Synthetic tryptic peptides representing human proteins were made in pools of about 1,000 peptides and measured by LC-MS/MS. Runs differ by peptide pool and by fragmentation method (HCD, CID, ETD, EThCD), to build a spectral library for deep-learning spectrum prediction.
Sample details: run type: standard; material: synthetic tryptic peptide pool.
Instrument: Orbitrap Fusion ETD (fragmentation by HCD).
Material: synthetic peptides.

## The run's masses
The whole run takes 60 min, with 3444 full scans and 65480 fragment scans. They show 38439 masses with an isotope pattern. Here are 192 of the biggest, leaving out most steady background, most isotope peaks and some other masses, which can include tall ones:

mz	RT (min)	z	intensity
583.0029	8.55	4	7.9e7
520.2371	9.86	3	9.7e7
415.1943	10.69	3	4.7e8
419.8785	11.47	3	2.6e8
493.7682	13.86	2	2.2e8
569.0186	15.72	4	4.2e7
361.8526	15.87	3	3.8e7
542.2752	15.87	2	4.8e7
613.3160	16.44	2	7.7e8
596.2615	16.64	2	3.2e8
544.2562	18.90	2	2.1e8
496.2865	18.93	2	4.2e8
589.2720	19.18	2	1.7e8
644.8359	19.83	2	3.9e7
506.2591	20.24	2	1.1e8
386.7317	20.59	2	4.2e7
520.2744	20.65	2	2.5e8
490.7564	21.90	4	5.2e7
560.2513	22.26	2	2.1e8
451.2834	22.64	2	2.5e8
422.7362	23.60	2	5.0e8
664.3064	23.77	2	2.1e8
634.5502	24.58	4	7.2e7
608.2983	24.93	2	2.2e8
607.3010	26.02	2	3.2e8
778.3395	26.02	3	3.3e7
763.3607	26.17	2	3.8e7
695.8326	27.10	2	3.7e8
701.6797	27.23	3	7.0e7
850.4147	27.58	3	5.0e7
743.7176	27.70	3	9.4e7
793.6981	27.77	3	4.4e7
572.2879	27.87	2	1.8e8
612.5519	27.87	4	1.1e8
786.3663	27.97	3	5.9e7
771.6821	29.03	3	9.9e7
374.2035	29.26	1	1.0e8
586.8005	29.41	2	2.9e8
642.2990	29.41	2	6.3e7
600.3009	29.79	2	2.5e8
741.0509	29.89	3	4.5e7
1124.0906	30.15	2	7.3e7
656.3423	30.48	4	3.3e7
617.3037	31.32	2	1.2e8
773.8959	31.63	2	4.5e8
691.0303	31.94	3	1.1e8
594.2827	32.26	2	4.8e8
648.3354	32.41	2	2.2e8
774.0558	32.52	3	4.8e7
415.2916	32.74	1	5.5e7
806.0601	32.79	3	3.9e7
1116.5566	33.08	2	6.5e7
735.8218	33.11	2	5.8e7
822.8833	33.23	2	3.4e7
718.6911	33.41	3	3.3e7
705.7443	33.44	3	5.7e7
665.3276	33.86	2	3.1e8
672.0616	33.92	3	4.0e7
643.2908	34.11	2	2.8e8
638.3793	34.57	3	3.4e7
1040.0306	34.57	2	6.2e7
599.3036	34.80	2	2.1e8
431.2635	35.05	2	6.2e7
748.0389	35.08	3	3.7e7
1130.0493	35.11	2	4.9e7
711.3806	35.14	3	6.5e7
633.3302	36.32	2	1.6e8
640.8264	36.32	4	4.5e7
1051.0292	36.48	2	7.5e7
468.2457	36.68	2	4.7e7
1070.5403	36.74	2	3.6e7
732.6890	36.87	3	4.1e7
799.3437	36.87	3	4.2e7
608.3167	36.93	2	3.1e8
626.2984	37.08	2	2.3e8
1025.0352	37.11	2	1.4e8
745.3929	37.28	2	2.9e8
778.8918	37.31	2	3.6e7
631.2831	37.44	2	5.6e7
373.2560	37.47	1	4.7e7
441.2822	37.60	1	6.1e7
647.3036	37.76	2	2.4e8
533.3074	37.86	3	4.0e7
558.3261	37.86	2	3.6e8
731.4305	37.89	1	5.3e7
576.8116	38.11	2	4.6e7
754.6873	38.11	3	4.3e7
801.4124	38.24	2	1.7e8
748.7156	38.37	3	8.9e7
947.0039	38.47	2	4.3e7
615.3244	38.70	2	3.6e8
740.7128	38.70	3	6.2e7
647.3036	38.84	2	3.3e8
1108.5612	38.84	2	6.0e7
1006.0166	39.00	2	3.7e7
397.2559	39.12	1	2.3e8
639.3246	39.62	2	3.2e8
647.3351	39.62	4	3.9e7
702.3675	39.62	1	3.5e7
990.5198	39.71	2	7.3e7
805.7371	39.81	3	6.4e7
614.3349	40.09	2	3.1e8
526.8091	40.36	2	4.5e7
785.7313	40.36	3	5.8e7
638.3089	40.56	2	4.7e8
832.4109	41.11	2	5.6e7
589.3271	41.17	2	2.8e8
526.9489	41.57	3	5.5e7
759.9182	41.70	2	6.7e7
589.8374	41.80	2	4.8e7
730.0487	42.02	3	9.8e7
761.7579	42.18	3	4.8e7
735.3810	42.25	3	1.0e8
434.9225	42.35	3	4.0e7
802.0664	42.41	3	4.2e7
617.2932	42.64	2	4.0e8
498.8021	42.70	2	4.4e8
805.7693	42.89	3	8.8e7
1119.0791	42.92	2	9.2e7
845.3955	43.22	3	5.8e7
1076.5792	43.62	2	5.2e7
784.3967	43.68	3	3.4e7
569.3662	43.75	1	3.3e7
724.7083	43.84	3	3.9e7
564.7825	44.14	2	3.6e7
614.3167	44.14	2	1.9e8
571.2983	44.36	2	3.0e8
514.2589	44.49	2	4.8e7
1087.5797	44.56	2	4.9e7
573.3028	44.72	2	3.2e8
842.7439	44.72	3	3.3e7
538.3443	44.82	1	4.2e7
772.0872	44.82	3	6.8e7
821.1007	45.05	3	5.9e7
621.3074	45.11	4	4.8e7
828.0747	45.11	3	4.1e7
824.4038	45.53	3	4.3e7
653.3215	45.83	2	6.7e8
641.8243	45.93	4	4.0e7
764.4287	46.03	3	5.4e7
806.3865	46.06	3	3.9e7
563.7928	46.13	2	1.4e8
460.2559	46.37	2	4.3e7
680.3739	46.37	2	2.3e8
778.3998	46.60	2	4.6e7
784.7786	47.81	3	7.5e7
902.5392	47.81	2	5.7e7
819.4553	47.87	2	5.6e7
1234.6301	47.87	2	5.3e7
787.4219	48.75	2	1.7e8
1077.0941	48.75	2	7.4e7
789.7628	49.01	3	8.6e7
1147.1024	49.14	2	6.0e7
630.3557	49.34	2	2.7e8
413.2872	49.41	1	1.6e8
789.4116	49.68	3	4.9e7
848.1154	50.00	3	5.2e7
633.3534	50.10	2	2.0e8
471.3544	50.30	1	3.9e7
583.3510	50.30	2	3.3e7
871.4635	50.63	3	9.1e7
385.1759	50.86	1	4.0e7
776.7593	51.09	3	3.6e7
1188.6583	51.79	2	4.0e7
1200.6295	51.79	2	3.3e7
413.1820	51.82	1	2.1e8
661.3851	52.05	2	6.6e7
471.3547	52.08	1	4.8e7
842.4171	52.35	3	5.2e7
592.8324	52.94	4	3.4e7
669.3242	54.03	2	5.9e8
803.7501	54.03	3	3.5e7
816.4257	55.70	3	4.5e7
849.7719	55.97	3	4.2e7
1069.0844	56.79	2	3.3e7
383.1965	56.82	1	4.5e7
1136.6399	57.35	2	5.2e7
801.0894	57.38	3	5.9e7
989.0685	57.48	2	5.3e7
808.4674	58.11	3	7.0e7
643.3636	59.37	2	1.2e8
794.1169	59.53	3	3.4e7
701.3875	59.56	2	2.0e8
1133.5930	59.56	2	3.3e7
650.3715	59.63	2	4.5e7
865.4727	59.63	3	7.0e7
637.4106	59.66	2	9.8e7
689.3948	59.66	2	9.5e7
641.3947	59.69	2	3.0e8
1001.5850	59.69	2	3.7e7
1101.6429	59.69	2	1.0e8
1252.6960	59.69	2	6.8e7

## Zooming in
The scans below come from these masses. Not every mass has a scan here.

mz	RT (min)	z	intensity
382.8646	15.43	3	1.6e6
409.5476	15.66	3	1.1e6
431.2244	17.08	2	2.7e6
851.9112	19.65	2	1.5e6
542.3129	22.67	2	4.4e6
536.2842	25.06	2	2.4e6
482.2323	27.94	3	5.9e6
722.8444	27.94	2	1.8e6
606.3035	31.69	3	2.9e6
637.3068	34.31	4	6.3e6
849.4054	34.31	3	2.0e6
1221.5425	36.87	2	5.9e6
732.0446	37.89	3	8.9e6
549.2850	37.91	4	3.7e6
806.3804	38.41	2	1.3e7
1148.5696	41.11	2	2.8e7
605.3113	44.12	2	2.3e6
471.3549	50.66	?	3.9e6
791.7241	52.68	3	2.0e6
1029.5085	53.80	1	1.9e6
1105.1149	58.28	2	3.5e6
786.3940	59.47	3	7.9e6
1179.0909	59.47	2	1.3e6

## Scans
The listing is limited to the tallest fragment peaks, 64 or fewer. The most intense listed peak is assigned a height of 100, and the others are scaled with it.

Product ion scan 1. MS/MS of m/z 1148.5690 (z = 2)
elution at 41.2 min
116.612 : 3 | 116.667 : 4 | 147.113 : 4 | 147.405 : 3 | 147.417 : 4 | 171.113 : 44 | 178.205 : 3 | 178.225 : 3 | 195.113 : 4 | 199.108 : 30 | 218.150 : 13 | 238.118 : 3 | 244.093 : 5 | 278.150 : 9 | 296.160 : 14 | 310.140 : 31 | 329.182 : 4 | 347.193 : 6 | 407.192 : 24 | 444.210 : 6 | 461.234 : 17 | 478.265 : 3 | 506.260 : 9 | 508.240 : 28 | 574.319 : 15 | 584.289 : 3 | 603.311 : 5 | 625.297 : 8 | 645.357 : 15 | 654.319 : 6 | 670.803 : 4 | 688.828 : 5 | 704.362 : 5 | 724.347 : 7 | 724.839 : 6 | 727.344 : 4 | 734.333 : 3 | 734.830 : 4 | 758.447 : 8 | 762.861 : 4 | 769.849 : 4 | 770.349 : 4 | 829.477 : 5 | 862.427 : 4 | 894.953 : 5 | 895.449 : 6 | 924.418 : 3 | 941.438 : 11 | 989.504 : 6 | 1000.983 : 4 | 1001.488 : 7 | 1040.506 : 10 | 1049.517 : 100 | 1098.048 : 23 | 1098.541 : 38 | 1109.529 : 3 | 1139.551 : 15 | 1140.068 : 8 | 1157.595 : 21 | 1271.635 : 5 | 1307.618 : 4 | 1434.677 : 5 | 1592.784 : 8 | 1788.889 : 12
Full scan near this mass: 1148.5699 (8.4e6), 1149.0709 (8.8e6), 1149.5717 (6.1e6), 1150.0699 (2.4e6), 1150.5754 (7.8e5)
Marked peaks:
1049.517 y20++
171.113 a2
1098.541 y21++ 13C
310.140 int(PPD)
199.108 b2
508.240 b5
407.192 int(PPPD)
1098.048 y21++
1157.595 y11
461.234 y4
645.357 y6
574.319 y5
1139.551 b11
296.160 b3
218.150 y2
1788.889 y17
1040.506 y20-H2O++
278.150 b3-H2O
506.260 int(PPDPV)
1140.068 precursor-NH3++
758.447 y7
1592.784 y15
1001.488 y19++ 13C
895.449 y17++ 13C
989.504 y9
347.193 y3
444.210 y4-NH3
704.362 b7
829.477 y8
603.311 int(PPPDPV)
1271.635 y12
244.093 int(NE)
894.953 y17++
1000.983 y19++
147.113 y1
862.427 b9
195.113 int(PP)
1307.618 b13
329.182 y3-H2O
584.289 int(PAC[Carbamidomethyl]ALA)
Candidates:
1. TPPPDPVGTYNPAC[Carbamidomethyl]ALALNEAK (99%)

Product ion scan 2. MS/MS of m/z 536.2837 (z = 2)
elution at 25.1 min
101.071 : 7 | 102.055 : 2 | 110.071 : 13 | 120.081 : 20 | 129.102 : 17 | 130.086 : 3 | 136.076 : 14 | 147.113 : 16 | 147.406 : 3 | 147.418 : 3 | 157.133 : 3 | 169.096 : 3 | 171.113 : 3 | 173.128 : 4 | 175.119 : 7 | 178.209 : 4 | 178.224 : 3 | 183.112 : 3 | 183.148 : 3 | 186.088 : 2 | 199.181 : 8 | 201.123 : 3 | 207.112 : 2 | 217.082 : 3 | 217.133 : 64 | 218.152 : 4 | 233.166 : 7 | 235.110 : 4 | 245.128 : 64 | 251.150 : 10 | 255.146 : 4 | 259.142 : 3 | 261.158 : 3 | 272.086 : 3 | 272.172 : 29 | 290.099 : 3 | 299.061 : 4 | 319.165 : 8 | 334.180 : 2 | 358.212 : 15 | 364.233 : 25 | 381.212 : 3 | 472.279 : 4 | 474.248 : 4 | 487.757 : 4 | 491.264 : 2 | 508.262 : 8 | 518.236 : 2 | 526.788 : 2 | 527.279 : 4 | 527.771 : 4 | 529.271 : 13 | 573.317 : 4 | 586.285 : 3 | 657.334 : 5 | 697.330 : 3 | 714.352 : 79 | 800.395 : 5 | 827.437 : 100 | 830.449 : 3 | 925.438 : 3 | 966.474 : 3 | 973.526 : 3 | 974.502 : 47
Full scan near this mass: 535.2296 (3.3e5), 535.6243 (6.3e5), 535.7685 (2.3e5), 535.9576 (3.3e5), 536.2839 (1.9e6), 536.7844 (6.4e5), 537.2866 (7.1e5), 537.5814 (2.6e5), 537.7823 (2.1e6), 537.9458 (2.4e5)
Marked peaks:
827.437 y7
714.352 y6
217.133 a2
245.128 b2
974.502 y8
272.172 y2
120.081 imm(F)
358.212 b3
529.271 y4
175.119 y1
233.166 int(FL-CO)
101.071 imm(Q)
657.334 y5
800.395 b7
527.279 precursor-H2O++
527.771 precursor-NH3++
487.757 y8++
255.146 y2-NH3
171.113 int(LG)
697.330 y6-NH3
261.158 int(FL)
102.055 imm(E)
186.088 int(GQ)
Candidates:
1. PFLGQQEPR (99%)

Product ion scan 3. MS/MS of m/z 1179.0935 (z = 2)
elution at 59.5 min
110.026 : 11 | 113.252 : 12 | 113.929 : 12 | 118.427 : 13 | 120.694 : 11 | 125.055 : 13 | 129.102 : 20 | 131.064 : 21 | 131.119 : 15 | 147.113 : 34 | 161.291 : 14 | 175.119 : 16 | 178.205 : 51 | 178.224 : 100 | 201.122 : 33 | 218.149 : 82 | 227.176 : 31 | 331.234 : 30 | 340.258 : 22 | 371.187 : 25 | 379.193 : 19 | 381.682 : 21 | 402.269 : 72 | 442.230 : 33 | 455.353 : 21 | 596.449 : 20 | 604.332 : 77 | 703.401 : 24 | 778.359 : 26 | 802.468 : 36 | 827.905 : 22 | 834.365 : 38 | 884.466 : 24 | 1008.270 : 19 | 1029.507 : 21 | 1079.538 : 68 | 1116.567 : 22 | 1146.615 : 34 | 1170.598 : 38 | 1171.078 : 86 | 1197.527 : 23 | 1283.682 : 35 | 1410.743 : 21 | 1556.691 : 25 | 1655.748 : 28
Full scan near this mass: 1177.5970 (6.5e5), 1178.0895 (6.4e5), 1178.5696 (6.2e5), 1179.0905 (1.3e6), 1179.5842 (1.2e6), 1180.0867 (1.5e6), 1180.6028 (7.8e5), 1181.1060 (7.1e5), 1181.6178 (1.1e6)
Marked peaks:
218.149 y2
604.332 y6
402.269 y4
834.365 b8
802.468 y8
147.113 y1
201.122 b2
442.230 b5-H2O
331.234 y3
778.359 b14++
371.187 b4-H2O
703.401 y7
827.905 b15++
1410.743 y13
129.102 y1-H2O
Candidates:
1. SITSAMNELQHDLDVVSDALAK (90%)

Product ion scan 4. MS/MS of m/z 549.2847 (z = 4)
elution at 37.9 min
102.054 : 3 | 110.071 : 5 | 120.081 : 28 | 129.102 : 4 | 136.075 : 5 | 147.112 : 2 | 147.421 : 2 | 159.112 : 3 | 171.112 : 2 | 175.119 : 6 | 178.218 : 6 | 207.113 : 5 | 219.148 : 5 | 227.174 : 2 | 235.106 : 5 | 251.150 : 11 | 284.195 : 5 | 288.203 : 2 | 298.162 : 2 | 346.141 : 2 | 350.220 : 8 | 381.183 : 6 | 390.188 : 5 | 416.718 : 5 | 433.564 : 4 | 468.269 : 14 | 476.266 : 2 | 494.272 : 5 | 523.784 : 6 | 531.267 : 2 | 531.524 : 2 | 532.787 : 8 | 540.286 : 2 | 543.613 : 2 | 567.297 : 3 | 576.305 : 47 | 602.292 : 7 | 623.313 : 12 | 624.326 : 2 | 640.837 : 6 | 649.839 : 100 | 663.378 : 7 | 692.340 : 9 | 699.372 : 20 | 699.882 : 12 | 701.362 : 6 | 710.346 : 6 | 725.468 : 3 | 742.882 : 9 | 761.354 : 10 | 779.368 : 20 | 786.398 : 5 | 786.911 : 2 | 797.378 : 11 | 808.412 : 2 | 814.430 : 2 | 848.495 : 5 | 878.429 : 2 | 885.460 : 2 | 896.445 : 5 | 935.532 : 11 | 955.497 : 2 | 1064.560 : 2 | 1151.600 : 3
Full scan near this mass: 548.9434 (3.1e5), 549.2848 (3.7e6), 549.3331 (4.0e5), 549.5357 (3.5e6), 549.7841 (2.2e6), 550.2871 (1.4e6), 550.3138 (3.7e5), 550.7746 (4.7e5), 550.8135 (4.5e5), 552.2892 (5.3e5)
Marked peaks:
649.839 y11++
576.305 y10++
120.081 imm(F)
779.368 b8-H2O
699.372 y12++
468.269 y8++
699.882 y12++ 13C
623.313 b6
935.532 y8
797.378 b8
251.150 b2
742.882 y13++
692.340 b7-H2O
532.787 y9++
350.220 b3
663.378 y5
640.837 y11-H2O++
175.119 y1
523.784 y9-H2O++
381.183 int(HVSG)
710.346 b7
390.188 b8-H2O++
848.495 y7
786.398 y14++
494.272 b5
207.113 int(FS-CO)
110.071 imm(H)
235.106 int(FS)
896.445 b9
433.564 y11+++
102.054 imm(E)
1151.600 y10
567.297 y10-H2O++
288.203 y2
878.429 b9-H2O
1064.560 y9
624.326 b6 13C
786.911 y14++ 13C
476.266 b5-H2O
227.174 int(LL)
Candidates:
1. LHVSGESSVFSESGKDFLLR (99%)

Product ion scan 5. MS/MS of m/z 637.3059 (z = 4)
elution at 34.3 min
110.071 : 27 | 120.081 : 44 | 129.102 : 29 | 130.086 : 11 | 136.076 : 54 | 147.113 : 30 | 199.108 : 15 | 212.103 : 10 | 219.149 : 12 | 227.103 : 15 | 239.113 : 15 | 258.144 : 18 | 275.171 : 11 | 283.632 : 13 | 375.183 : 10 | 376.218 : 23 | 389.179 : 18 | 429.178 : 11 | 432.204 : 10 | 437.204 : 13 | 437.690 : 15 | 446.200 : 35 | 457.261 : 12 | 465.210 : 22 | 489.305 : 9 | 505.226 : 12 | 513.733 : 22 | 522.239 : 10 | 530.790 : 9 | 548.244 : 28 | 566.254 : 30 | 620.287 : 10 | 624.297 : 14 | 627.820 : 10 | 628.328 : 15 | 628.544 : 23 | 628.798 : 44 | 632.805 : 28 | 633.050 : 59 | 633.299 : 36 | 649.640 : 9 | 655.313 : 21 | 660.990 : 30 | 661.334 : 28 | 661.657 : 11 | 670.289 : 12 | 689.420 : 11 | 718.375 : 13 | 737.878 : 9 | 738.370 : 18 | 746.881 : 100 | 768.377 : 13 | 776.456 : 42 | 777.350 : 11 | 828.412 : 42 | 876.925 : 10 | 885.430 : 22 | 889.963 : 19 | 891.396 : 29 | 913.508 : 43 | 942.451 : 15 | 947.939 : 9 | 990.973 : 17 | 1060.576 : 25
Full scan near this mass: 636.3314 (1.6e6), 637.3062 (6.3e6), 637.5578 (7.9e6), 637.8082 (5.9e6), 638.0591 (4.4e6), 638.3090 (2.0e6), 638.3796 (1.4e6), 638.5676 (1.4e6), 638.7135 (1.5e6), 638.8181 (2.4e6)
Marked peaks:
746.881 y13++
633.050 precursor-NH3++++
136.076 imm(Y)
120.081 imm(F)
913.508 y8
828.412 y14++
776.456 y7
633.299 precursor-NH3++++ 13C
446.200 b8++
660.990 y17+++
566.254 b5
147.113 y1
891.396 b8
129.102 y1-H2O
661.334 y17+++ 13C
548.244 b5-H2O
632.805 precursor-H2O++++
110.071 imm(H)
1060.576 y9
376.218 y3
885.430 y15++
465.210 b4
389.179 b7++
738.370 y13-NH3++
258.144 y2-NH3
990.973 y17++
239.113 int(TH)
437.690 b8-NH3++
199.108 a2
942.451 y16++
227.103 b2
718.375 y12++
283.632 b5++
457.261 y8++
670.289 b12++
661.657 y17+++ 13C2
689.420 y6
130.086 y1-NH3
777.350 b7
275.171 y2
432.204 int(FFH)
876.925 y15-NH3++
212.103 int(PN)
489.305 y4
530.790 y9++
737.878 y13-H2O++
Candidates:
1. PETHTPNNYGNNFFHSSLLTQK (99%)

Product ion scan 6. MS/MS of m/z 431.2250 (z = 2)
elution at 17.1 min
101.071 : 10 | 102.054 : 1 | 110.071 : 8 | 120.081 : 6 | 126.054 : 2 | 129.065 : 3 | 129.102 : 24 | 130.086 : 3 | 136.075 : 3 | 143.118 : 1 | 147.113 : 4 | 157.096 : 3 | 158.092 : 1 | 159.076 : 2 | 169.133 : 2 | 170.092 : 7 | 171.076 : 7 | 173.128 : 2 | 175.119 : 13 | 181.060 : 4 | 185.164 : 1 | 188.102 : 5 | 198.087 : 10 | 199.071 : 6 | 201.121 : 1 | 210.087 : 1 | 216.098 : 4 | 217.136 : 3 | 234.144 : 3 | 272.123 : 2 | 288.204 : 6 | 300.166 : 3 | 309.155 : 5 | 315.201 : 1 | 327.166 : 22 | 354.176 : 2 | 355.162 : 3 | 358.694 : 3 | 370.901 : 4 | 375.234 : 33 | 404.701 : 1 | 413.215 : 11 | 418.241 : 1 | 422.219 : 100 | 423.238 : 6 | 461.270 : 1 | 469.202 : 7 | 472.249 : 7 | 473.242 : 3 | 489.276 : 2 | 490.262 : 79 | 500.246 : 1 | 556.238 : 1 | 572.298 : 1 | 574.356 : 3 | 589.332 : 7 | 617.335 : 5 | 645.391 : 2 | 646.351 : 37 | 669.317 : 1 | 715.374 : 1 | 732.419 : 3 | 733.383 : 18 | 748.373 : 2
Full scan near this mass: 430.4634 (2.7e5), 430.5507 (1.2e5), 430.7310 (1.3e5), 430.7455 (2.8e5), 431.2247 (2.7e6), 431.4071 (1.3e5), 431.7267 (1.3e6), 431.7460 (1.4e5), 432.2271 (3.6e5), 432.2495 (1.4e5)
Marked peaks:
422.219 precursor-H2O++
490.262 y4
646.351 y6
375.234 y3
129.102 int(GV-CO)
733.383 y7
175.119 y1
198.087 b2-H2O
101.071 a1
589.332 y5
469.202 b5-H2O
472.249 y4-H2O
199.071 b2-NH3
288.204 y2
188.102 a2
216.098 b2
157.096 int(GV)
355.162 b4-NH3
173.128 int(SL-CO)
354.176 b4-H2O
272.123 int(GVD)
158.092 y1-NH3
201.121 int(SL)
556.238 b6-H2O
572.298 y5-NH3
669.317 b7-H2O
715.374 y7-H2O
Candidates:
1. QSGVDSLR (99%)

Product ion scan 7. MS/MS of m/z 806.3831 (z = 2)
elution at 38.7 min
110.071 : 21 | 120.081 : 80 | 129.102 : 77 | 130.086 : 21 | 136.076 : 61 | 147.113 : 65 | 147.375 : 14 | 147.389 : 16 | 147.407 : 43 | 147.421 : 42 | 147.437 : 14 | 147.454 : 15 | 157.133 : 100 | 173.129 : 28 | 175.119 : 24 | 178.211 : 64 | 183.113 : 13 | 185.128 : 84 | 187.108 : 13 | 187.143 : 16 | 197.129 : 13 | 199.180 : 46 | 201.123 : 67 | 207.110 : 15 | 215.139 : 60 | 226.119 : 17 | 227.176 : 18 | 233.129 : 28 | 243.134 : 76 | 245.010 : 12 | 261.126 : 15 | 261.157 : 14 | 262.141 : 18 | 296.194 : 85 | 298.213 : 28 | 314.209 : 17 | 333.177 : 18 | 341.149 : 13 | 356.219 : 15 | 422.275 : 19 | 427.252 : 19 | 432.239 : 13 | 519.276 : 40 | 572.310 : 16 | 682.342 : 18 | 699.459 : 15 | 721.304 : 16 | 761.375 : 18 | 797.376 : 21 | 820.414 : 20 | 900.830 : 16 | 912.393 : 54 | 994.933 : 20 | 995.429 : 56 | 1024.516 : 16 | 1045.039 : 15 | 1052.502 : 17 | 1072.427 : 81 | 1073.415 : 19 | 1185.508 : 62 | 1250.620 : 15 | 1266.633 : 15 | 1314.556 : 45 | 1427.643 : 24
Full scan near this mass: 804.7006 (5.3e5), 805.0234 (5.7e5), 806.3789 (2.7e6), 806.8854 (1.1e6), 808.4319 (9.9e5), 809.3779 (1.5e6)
Marked peaks:
157.133 a2
185.128 b2
1072.427 y9
129.102 y1-H2O
147.113 y1
1185.508 y10
136.076 imm(Y)
912.393 y8
1314.556 y11
519.276 y5
298.213 b3
1427.643 y12
130.086 y1-NH3
797.376 y7
427.252 b4
1073.415 y9 13C
682.342 y6
262.141 y2
333.177 y3
356.219 int(ILE)
432.239 y4
Candidates:
1. AILELC[Carbamidomethyl]DDYSVADK (99%)

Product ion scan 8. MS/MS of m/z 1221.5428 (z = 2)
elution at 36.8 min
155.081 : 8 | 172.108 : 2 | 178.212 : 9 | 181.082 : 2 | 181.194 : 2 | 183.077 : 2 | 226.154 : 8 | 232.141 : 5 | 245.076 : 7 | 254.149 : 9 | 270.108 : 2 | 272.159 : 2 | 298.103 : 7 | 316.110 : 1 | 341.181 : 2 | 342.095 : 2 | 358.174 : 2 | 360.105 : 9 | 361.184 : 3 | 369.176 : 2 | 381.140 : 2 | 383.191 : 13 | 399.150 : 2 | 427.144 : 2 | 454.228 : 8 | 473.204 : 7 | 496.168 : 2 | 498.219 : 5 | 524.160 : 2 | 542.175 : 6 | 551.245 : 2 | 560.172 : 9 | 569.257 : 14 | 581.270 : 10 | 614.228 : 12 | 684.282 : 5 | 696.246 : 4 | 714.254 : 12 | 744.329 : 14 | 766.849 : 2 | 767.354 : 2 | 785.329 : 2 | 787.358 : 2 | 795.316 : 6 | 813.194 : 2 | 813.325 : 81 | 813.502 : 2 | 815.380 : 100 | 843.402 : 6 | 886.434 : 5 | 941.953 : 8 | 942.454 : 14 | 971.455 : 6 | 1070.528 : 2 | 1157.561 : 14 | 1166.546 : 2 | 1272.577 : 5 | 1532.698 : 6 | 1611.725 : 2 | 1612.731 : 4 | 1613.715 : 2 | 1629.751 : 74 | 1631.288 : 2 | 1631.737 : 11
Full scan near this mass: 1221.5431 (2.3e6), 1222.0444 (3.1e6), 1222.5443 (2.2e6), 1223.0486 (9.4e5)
Marked peaks:
815.380 y14++
813.325 b8
1629.751 y14
1157.561 y10
744.329 y6
942.454 y17++ 13C
714.254 b7
581.270 y5
254.149 int(PGV)
360.105 int(DED)
560.172 b5
941.953 y17++
155.081 int(PG)
245.076 int(DE)
473.204 int(PPYD)
298.103 b3-H2O
1532.698 y13
971.455 y8
795.316 b8-H2O
843.402 y7
542.175 b5-H2O
232.141 y2
1272.577 y11
696.246 b7-H2O
1612.731 y14-NH3
361.184 y3
270.108 int(DPG)
1611.725 y14-H2O
785.329 a8
1070.528 y9
427.144 b4-H2O
399.150 int(EDPG)
767.354 y13++ 13C
342.095 int(DED-H2O)
369.176 int(DPGV)
766.849 y13++
183.077 b2-H2O
1613.715 y14-NH3 13C
358.174 int(PPY)
316.110 b3
Candidates:
1. EADEDPGVPPYDSVQVYGYEGR (99%)

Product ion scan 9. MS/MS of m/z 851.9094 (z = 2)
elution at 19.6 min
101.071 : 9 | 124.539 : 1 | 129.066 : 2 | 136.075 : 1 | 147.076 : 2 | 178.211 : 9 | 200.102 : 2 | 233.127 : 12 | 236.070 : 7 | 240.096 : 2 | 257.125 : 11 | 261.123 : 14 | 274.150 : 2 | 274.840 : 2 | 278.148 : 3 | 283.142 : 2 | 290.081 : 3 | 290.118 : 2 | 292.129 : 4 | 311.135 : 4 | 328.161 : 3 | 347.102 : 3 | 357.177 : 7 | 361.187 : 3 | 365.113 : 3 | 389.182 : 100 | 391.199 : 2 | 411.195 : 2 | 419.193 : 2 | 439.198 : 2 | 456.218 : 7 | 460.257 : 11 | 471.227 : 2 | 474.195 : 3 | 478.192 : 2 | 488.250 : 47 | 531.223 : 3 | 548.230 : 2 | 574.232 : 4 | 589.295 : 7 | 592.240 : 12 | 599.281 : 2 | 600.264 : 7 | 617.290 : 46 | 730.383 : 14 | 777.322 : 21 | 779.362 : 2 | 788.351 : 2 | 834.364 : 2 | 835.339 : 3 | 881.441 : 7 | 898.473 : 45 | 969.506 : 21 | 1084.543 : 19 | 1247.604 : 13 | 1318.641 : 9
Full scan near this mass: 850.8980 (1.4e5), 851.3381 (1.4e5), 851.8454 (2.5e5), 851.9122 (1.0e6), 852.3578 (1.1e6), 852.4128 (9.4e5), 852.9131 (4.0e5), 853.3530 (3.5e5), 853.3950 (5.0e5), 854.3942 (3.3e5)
Marked peaks:
898.473 y9
969.506 y10
1084.543 y11
730.383 y7
1247.604 y12
257.125 b3
101.071 a2
1318.641 y13
456.218 b5
881.441 y9-NH3
328.161 int(AQQ)
147.076 y1
478.192 int(QAYD)
129.066 b2
240.096 b3-NH3
779.362 y15-NH3++
439.198 b5-NH3
136.075 imm(Y)
Candidates:
1. GAQQAYDAPAPSRGSVQ (99%)

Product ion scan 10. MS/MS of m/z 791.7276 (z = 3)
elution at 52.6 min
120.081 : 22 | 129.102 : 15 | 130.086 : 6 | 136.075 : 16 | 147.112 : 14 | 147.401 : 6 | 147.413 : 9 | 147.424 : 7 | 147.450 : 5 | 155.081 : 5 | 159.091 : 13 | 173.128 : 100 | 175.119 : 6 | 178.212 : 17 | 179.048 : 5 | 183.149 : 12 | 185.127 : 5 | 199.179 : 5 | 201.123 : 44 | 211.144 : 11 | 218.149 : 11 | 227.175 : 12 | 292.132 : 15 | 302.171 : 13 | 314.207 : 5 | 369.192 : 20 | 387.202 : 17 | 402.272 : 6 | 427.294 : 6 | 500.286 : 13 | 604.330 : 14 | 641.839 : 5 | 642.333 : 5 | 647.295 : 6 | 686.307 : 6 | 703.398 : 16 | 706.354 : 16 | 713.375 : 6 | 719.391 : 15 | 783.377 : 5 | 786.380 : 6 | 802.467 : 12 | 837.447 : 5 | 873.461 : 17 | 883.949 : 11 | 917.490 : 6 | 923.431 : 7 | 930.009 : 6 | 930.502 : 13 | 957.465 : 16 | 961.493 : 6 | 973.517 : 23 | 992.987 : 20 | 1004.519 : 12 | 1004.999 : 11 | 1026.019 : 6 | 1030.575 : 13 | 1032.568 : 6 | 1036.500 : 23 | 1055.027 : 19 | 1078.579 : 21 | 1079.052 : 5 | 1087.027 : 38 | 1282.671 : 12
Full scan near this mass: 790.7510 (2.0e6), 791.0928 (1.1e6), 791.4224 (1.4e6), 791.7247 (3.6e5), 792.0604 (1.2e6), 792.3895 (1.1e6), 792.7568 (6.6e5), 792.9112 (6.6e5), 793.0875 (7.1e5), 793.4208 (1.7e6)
Compared with scan 3, the neutral mass is about 15.99 Da heavier. Shared peaks include that scan's b2, y1, y2, y4, y6, y7 and y8.
Marked peaks:
173.128 a2
201.123 b2
1087.027 y20++
1036.500 y19++
992.987 y18++
1055.027 y20-CH4SO++
957.465 y17++
703.398 y7
129.102 y1-H2O
604.330 y6
147.112 y1
302.171 b3
1030.575 y10
1282.671 y12
802.467 y8
218.149 y2
883.949 y16++
130.086 y1-NH3
402.272 y4
917.490 y9
642.333 y12++ 13C
641.839 y12++
185.127 int(AL)
314.207 y3-NH3
Candidates:
1. SITSAM[Oxidation]NELQHDLDVVSDALAK (99%)

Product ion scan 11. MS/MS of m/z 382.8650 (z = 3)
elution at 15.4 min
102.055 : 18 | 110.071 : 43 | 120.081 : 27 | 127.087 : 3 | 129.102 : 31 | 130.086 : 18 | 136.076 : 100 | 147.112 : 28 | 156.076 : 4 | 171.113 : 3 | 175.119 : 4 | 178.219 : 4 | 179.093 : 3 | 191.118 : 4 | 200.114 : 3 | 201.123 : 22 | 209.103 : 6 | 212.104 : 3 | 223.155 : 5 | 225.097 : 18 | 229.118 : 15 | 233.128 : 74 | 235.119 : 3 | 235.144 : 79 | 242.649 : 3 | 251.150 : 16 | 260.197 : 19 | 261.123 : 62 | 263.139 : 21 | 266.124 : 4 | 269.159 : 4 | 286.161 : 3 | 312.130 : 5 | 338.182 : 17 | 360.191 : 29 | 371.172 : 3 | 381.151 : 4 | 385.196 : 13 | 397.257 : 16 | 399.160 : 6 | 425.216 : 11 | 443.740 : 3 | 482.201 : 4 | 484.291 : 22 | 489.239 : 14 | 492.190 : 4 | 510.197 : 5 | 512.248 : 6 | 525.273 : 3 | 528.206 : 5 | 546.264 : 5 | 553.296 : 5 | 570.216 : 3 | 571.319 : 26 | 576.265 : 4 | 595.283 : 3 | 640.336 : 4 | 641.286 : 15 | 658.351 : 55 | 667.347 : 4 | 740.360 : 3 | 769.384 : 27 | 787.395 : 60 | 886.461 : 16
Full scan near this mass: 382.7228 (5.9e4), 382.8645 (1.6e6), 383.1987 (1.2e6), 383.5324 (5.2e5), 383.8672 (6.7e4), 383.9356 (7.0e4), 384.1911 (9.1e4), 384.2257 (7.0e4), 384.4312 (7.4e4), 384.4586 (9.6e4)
Marked peaks:
136.076 imm(Y)
233.128 a2
261.123 b2
787.395 y7
658.351 y6
110.071 imm(H)
129.102 y1-H2O
360.191 b3
147.112 y1
769.384 y7-H2O
571.319 y5
201.123 int(VE-CO)
484.291 y4
263.139 y7+++
260.197 y2
225.097 int(SH)
130.086 y1-NH3
102.055 imm(E)
338.182 int(SHL)
251.150 int(HL)
397.257 y3
886.461 y8
229.118 int(VE)
489.239 b4
385.196 y7-H2O++
425.216 int(SSHL)
399.160 int(SSSH)
312.130 int(SSH)
223.155 int(HL-CO)
640.336 y6-H2O
576.265 b5
443.740 y8++
525.273 y9++
286.161 y5++
242.649 y4++
Candidates:
1. PYVESSSHLK (99%)

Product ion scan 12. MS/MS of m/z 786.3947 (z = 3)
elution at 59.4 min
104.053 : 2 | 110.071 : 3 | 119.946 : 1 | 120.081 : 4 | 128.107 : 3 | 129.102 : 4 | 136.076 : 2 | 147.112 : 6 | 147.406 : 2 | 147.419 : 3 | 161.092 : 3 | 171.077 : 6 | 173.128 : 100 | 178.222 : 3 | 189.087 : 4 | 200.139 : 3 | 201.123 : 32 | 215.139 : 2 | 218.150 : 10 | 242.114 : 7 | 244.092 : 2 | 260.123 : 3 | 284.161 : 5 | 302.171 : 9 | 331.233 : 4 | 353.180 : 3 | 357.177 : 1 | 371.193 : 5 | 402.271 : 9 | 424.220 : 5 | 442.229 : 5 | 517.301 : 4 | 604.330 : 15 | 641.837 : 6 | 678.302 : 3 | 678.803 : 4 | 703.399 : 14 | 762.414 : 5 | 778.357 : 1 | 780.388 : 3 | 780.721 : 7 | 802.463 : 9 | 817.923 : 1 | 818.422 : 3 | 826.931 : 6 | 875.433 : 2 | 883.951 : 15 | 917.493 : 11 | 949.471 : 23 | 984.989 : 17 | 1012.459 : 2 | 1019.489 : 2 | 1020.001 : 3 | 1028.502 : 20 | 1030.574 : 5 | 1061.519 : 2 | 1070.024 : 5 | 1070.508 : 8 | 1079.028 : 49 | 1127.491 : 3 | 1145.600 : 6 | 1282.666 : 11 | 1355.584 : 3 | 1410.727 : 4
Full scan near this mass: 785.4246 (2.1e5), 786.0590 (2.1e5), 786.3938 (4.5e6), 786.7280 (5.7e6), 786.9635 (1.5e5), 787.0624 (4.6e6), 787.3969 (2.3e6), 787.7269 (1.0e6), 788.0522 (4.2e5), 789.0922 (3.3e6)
The same neutral mass as scan 3, at another charge and at about the same time. Shared peaks include that scan's y1, y2, y3, y4, y6, y7, y8 and y13.
Marked peaks:
173.128 a2
1079.028 y20++
201.123 b2
949.471 y17++
1028.502 y19++
984.989 y18++
604.330 y6
883.951 y16++
703.399 y7
1282.666 y12
917.493 y9
218.150 y2
302.171 b3
802.463 y8
402.271 y4
1070.508 b20++
242.114 int(TSA-H2O)
780.721 precursor-NH3+++
641.837 y12++
1145.600 y11
171.077 int(TS-H2O)
147.112 y1
826.931 y15++
442.229 b5-H2O
762.414 y14++
1030.574 y10
371.193 b4-H2O
1070.024 y20-H2O++
284.161 b3-H2O
129.102 y1-H2O
1410.727 y13
331.233 y3
517.301 y5
189.087 int(TS)
1020.001 y19-NH3++
161.092 int(TS-CO)
260.123 int(TSA)
780.388 precursor-H2O+++
200.139 y2-H2O
818.422 y15-NH3++
110.071 imm(H)
215.139 int(IT)
875.433 y16-NH3++
1061.519 b20-H2O++
244.092 int(NE)
1019.489 y19-H2O++
104.053 imm(M)
357.177 int(NEL)
778.357 b14++
817.923 y15-H2O++
Candidates:
1. SITSAMNELQHDLDVVSDALAK (99%)

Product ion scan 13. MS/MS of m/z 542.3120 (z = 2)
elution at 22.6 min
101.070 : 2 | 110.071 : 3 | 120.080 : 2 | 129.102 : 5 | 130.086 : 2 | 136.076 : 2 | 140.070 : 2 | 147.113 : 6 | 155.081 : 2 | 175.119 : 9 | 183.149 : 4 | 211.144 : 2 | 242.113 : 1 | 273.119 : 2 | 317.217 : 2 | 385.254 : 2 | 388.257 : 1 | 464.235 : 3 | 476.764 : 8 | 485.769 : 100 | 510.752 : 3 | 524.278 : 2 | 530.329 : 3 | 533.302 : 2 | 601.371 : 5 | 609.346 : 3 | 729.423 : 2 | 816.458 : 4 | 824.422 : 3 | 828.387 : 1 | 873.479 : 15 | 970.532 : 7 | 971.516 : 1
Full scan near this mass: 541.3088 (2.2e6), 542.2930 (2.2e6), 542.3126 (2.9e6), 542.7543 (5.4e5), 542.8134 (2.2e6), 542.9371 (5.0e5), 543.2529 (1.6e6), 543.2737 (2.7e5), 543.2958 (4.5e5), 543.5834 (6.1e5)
Marked peaks:
485.769 y11++
873.479 y10
476.764 y11-H2O++
970.532 y11
147.113 y1
129.102 y1-H2O
601.371 y7
816.458 y9
183.149 a2
824.422 b10
530.329 y6
729.423 y8
211.144 b2
273.119 int(GSQ)
155.081 int(PG)
317.217 y3
130.086 y1-NH3
101.070 imm(Q)
533.302 precursor-H2O++
242.113 int(PGS)
388.257 y4
Candidates:
1. IPGSQAAAAGLK (99%)

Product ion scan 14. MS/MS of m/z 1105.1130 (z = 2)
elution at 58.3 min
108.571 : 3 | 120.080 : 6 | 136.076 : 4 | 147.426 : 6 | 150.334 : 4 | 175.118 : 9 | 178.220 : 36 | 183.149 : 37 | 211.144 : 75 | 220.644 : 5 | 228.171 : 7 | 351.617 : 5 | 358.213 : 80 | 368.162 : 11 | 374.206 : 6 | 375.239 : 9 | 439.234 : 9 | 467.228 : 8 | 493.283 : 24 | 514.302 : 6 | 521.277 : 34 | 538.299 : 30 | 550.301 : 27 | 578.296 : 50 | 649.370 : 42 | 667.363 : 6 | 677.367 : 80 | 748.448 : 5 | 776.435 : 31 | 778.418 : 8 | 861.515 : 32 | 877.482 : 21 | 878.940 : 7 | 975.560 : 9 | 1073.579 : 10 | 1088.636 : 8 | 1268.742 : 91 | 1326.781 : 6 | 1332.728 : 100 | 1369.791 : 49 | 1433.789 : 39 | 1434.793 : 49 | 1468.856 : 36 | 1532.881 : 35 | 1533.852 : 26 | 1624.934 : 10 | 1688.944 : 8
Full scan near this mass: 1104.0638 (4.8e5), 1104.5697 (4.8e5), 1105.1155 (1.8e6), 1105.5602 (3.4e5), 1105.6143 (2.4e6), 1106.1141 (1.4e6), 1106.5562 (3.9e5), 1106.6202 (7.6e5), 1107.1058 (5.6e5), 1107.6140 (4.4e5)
Marked peaks:
1332.728 y11
1268.742 y11-CH4SO
677.367 b6
358.213 b3
211.144 b2
578.296 b5
1369.791 y12-CH4SO
1434.793 y12 13C
649.370 a6
1433.789 y12
183.149 a2
1468.856 y13-CH4SO
521.277 b4
861.515 y7
776.435 b7
538.299 y4
550.301 a5
493.283 a4
877.482 b8
368.162 int(FYG)
1624.934 y15-CH4SO
975.560 y8
375.239 y3
175.118 y1
1688.944 y15
1088.636 y9
467.228 int(FYGV)
120.080 imm(F)
748.448 a7
136.076 imm(Y)
Candidates:
1. PLFYGVVTPM[Oxidation]LNPIIYSLR (99%)

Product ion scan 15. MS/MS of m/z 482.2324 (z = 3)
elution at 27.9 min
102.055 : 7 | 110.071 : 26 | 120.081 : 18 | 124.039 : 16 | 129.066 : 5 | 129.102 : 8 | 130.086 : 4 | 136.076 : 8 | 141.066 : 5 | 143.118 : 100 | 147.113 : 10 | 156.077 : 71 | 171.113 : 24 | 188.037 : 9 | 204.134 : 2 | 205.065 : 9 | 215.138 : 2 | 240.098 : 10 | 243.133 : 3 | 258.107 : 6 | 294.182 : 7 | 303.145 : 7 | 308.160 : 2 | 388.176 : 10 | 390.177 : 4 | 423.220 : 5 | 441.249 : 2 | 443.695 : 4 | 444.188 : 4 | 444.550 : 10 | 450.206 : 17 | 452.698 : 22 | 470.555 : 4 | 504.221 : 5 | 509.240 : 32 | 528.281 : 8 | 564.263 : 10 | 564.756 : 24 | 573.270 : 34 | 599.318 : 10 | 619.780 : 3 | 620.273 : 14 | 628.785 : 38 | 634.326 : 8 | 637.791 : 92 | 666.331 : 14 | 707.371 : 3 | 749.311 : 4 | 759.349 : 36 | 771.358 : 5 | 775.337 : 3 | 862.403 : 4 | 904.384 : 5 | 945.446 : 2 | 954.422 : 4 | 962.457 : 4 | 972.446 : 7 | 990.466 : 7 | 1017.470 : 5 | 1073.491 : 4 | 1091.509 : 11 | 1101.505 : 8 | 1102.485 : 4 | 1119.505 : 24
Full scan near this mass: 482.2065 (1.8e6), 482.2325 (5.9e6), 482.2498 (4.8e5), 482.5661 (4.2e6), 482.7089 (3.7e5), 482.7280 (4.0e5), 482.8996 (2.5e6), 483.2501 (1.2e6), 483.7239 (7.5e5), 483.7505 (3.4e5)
Marked peaks:
143.118 a2
637.791 y10++
156.077 y1
628.785 y10-H2O++
573.270 y9++
509.240 y8++
110.071 imm(H)
564.756 y9-NH3++
171.113 b2
452.698 y7++
120.081 imm(F)
240.098 int(EQ-H2O)
388.176 y6++
564.263 y9-H2O++
102.055 imm(E)
303.145 y2
258.107 int(EQ)
504.221 y4
904.384 y7
1017.470 y8
390.177 y3
443.695 y7-H2O++
444.188 y7-NH3++
243.133 int(LE)
215.138 int(LE-CO)
Candidates:
1. GLEQIERDNSFH (99%)

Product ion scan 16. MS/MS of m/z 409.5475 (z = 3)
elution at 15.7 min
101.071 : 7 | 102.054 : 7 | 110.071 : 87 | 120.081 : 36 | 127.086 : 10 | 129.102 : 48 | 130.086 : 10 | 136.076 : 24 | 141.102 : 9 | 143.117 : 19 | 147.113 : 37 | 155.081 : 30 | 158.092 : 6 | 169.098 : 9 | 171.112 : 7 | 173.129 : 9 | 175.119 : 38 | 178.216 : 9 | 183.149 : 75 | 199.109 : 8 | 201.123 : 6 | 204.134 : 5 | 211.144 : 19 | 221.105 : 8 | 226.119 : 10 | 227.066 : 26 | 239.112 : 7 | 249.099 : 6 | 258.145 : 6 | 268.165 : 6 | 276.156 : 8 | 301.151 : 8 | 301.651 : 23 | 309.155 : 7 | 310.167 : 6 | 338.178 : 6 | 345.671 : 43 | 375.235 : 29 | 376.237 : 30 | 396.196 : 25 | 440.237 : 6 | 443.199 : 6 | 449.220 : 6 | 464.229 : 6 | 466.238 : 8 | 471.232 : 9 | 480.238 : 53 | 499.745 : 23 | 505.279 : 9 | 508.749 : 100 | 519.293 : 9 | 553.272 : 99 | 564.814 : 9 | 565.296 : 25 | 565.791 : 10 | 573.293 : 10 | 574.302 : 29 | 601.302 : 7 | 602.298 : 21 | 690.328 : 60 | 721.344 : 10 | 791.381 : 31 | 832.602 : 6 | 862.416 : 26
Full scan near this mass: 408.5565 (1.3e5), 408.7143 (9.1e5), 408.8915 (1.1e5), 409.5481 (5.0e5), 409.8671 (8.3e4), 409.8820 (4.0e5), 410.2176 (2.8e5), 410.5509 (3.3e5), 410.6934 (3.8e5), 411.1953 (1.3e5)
Marked peaks:
508.749 y10++
553.272 y5
110.071 imm(H)
183.149 a2
690.328 y6
480.238 y9++
345.671 y6++
175.119 y1
791.381 y7
155.081 int(GP)
862.416 y8
565.296 y11++
396.196 y7++
136.076 imm(Y)
499.745 y10-H2O++
143.117 int(LG-CO)
211.144 b2
565.791 y11++ 13C
127.086 int(GP-CO)
226.119 int(GPA)
169.098 int(PA)
141.102 int(PA-CO)
471.232 y9-H2O++
519.293 b6-H2O
221.105 int(TH-H2O)
171.112 int(LG)
239.112 int(TH)
464.229 int(PATHG)
268.165 b3
338.178 y2
158.092 y1-NH3
Candidates:
1. PLGPATHGGTYR (99%)

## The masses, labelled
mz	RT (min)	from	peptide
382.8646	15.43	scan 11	PYVESSSHLK
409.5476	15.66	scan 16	PLGPATHGGTYR
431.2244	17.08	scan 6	QSGVDSLR
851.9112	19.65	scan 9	GAQQAYDAPAPSRGSVQ
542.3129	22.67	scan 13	IPGSQAAAAGLK
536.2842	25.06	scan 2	PFLGQQEPR
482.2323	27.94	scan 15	GLEQIERDNSFH
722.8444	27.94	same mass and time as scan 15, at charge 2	GLEQIERDNSFH
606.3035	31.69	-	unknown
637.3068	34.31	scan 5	PETHTPNNYGNNFFHSSLLTQK
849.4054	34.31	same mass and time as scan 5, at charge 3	PETHTPNNYGNNFFHSSLLTQK
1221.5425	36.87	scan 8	EADEDPGVPPYDSVQVYGYEGR
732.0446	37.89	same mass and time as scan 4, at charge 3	LHVSGESSVFSESGKDFLLR
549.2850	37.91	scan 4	LHVSGESSVFSESGKDFLLR
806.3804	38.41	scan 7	AILELC[Carbamidomethyl]DDYSVADK
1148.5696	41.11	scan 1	TPPPDPVGTYNPAC[Carbamidomethyl]ALALNEAK
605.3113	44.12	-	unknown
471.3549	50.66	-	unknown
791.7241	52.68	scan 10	SITSAM[Oxidation]NELQHDLDVVSDALAK
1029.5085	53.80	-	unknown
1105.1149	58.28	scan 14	PLFYGVVTPM[Oxidation]LNPIIYSLR
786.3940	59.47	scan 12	SITSAMNELQHDLDVVSDALAK
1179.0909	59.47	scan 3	SITSAMNELQHDLDVVSDALAK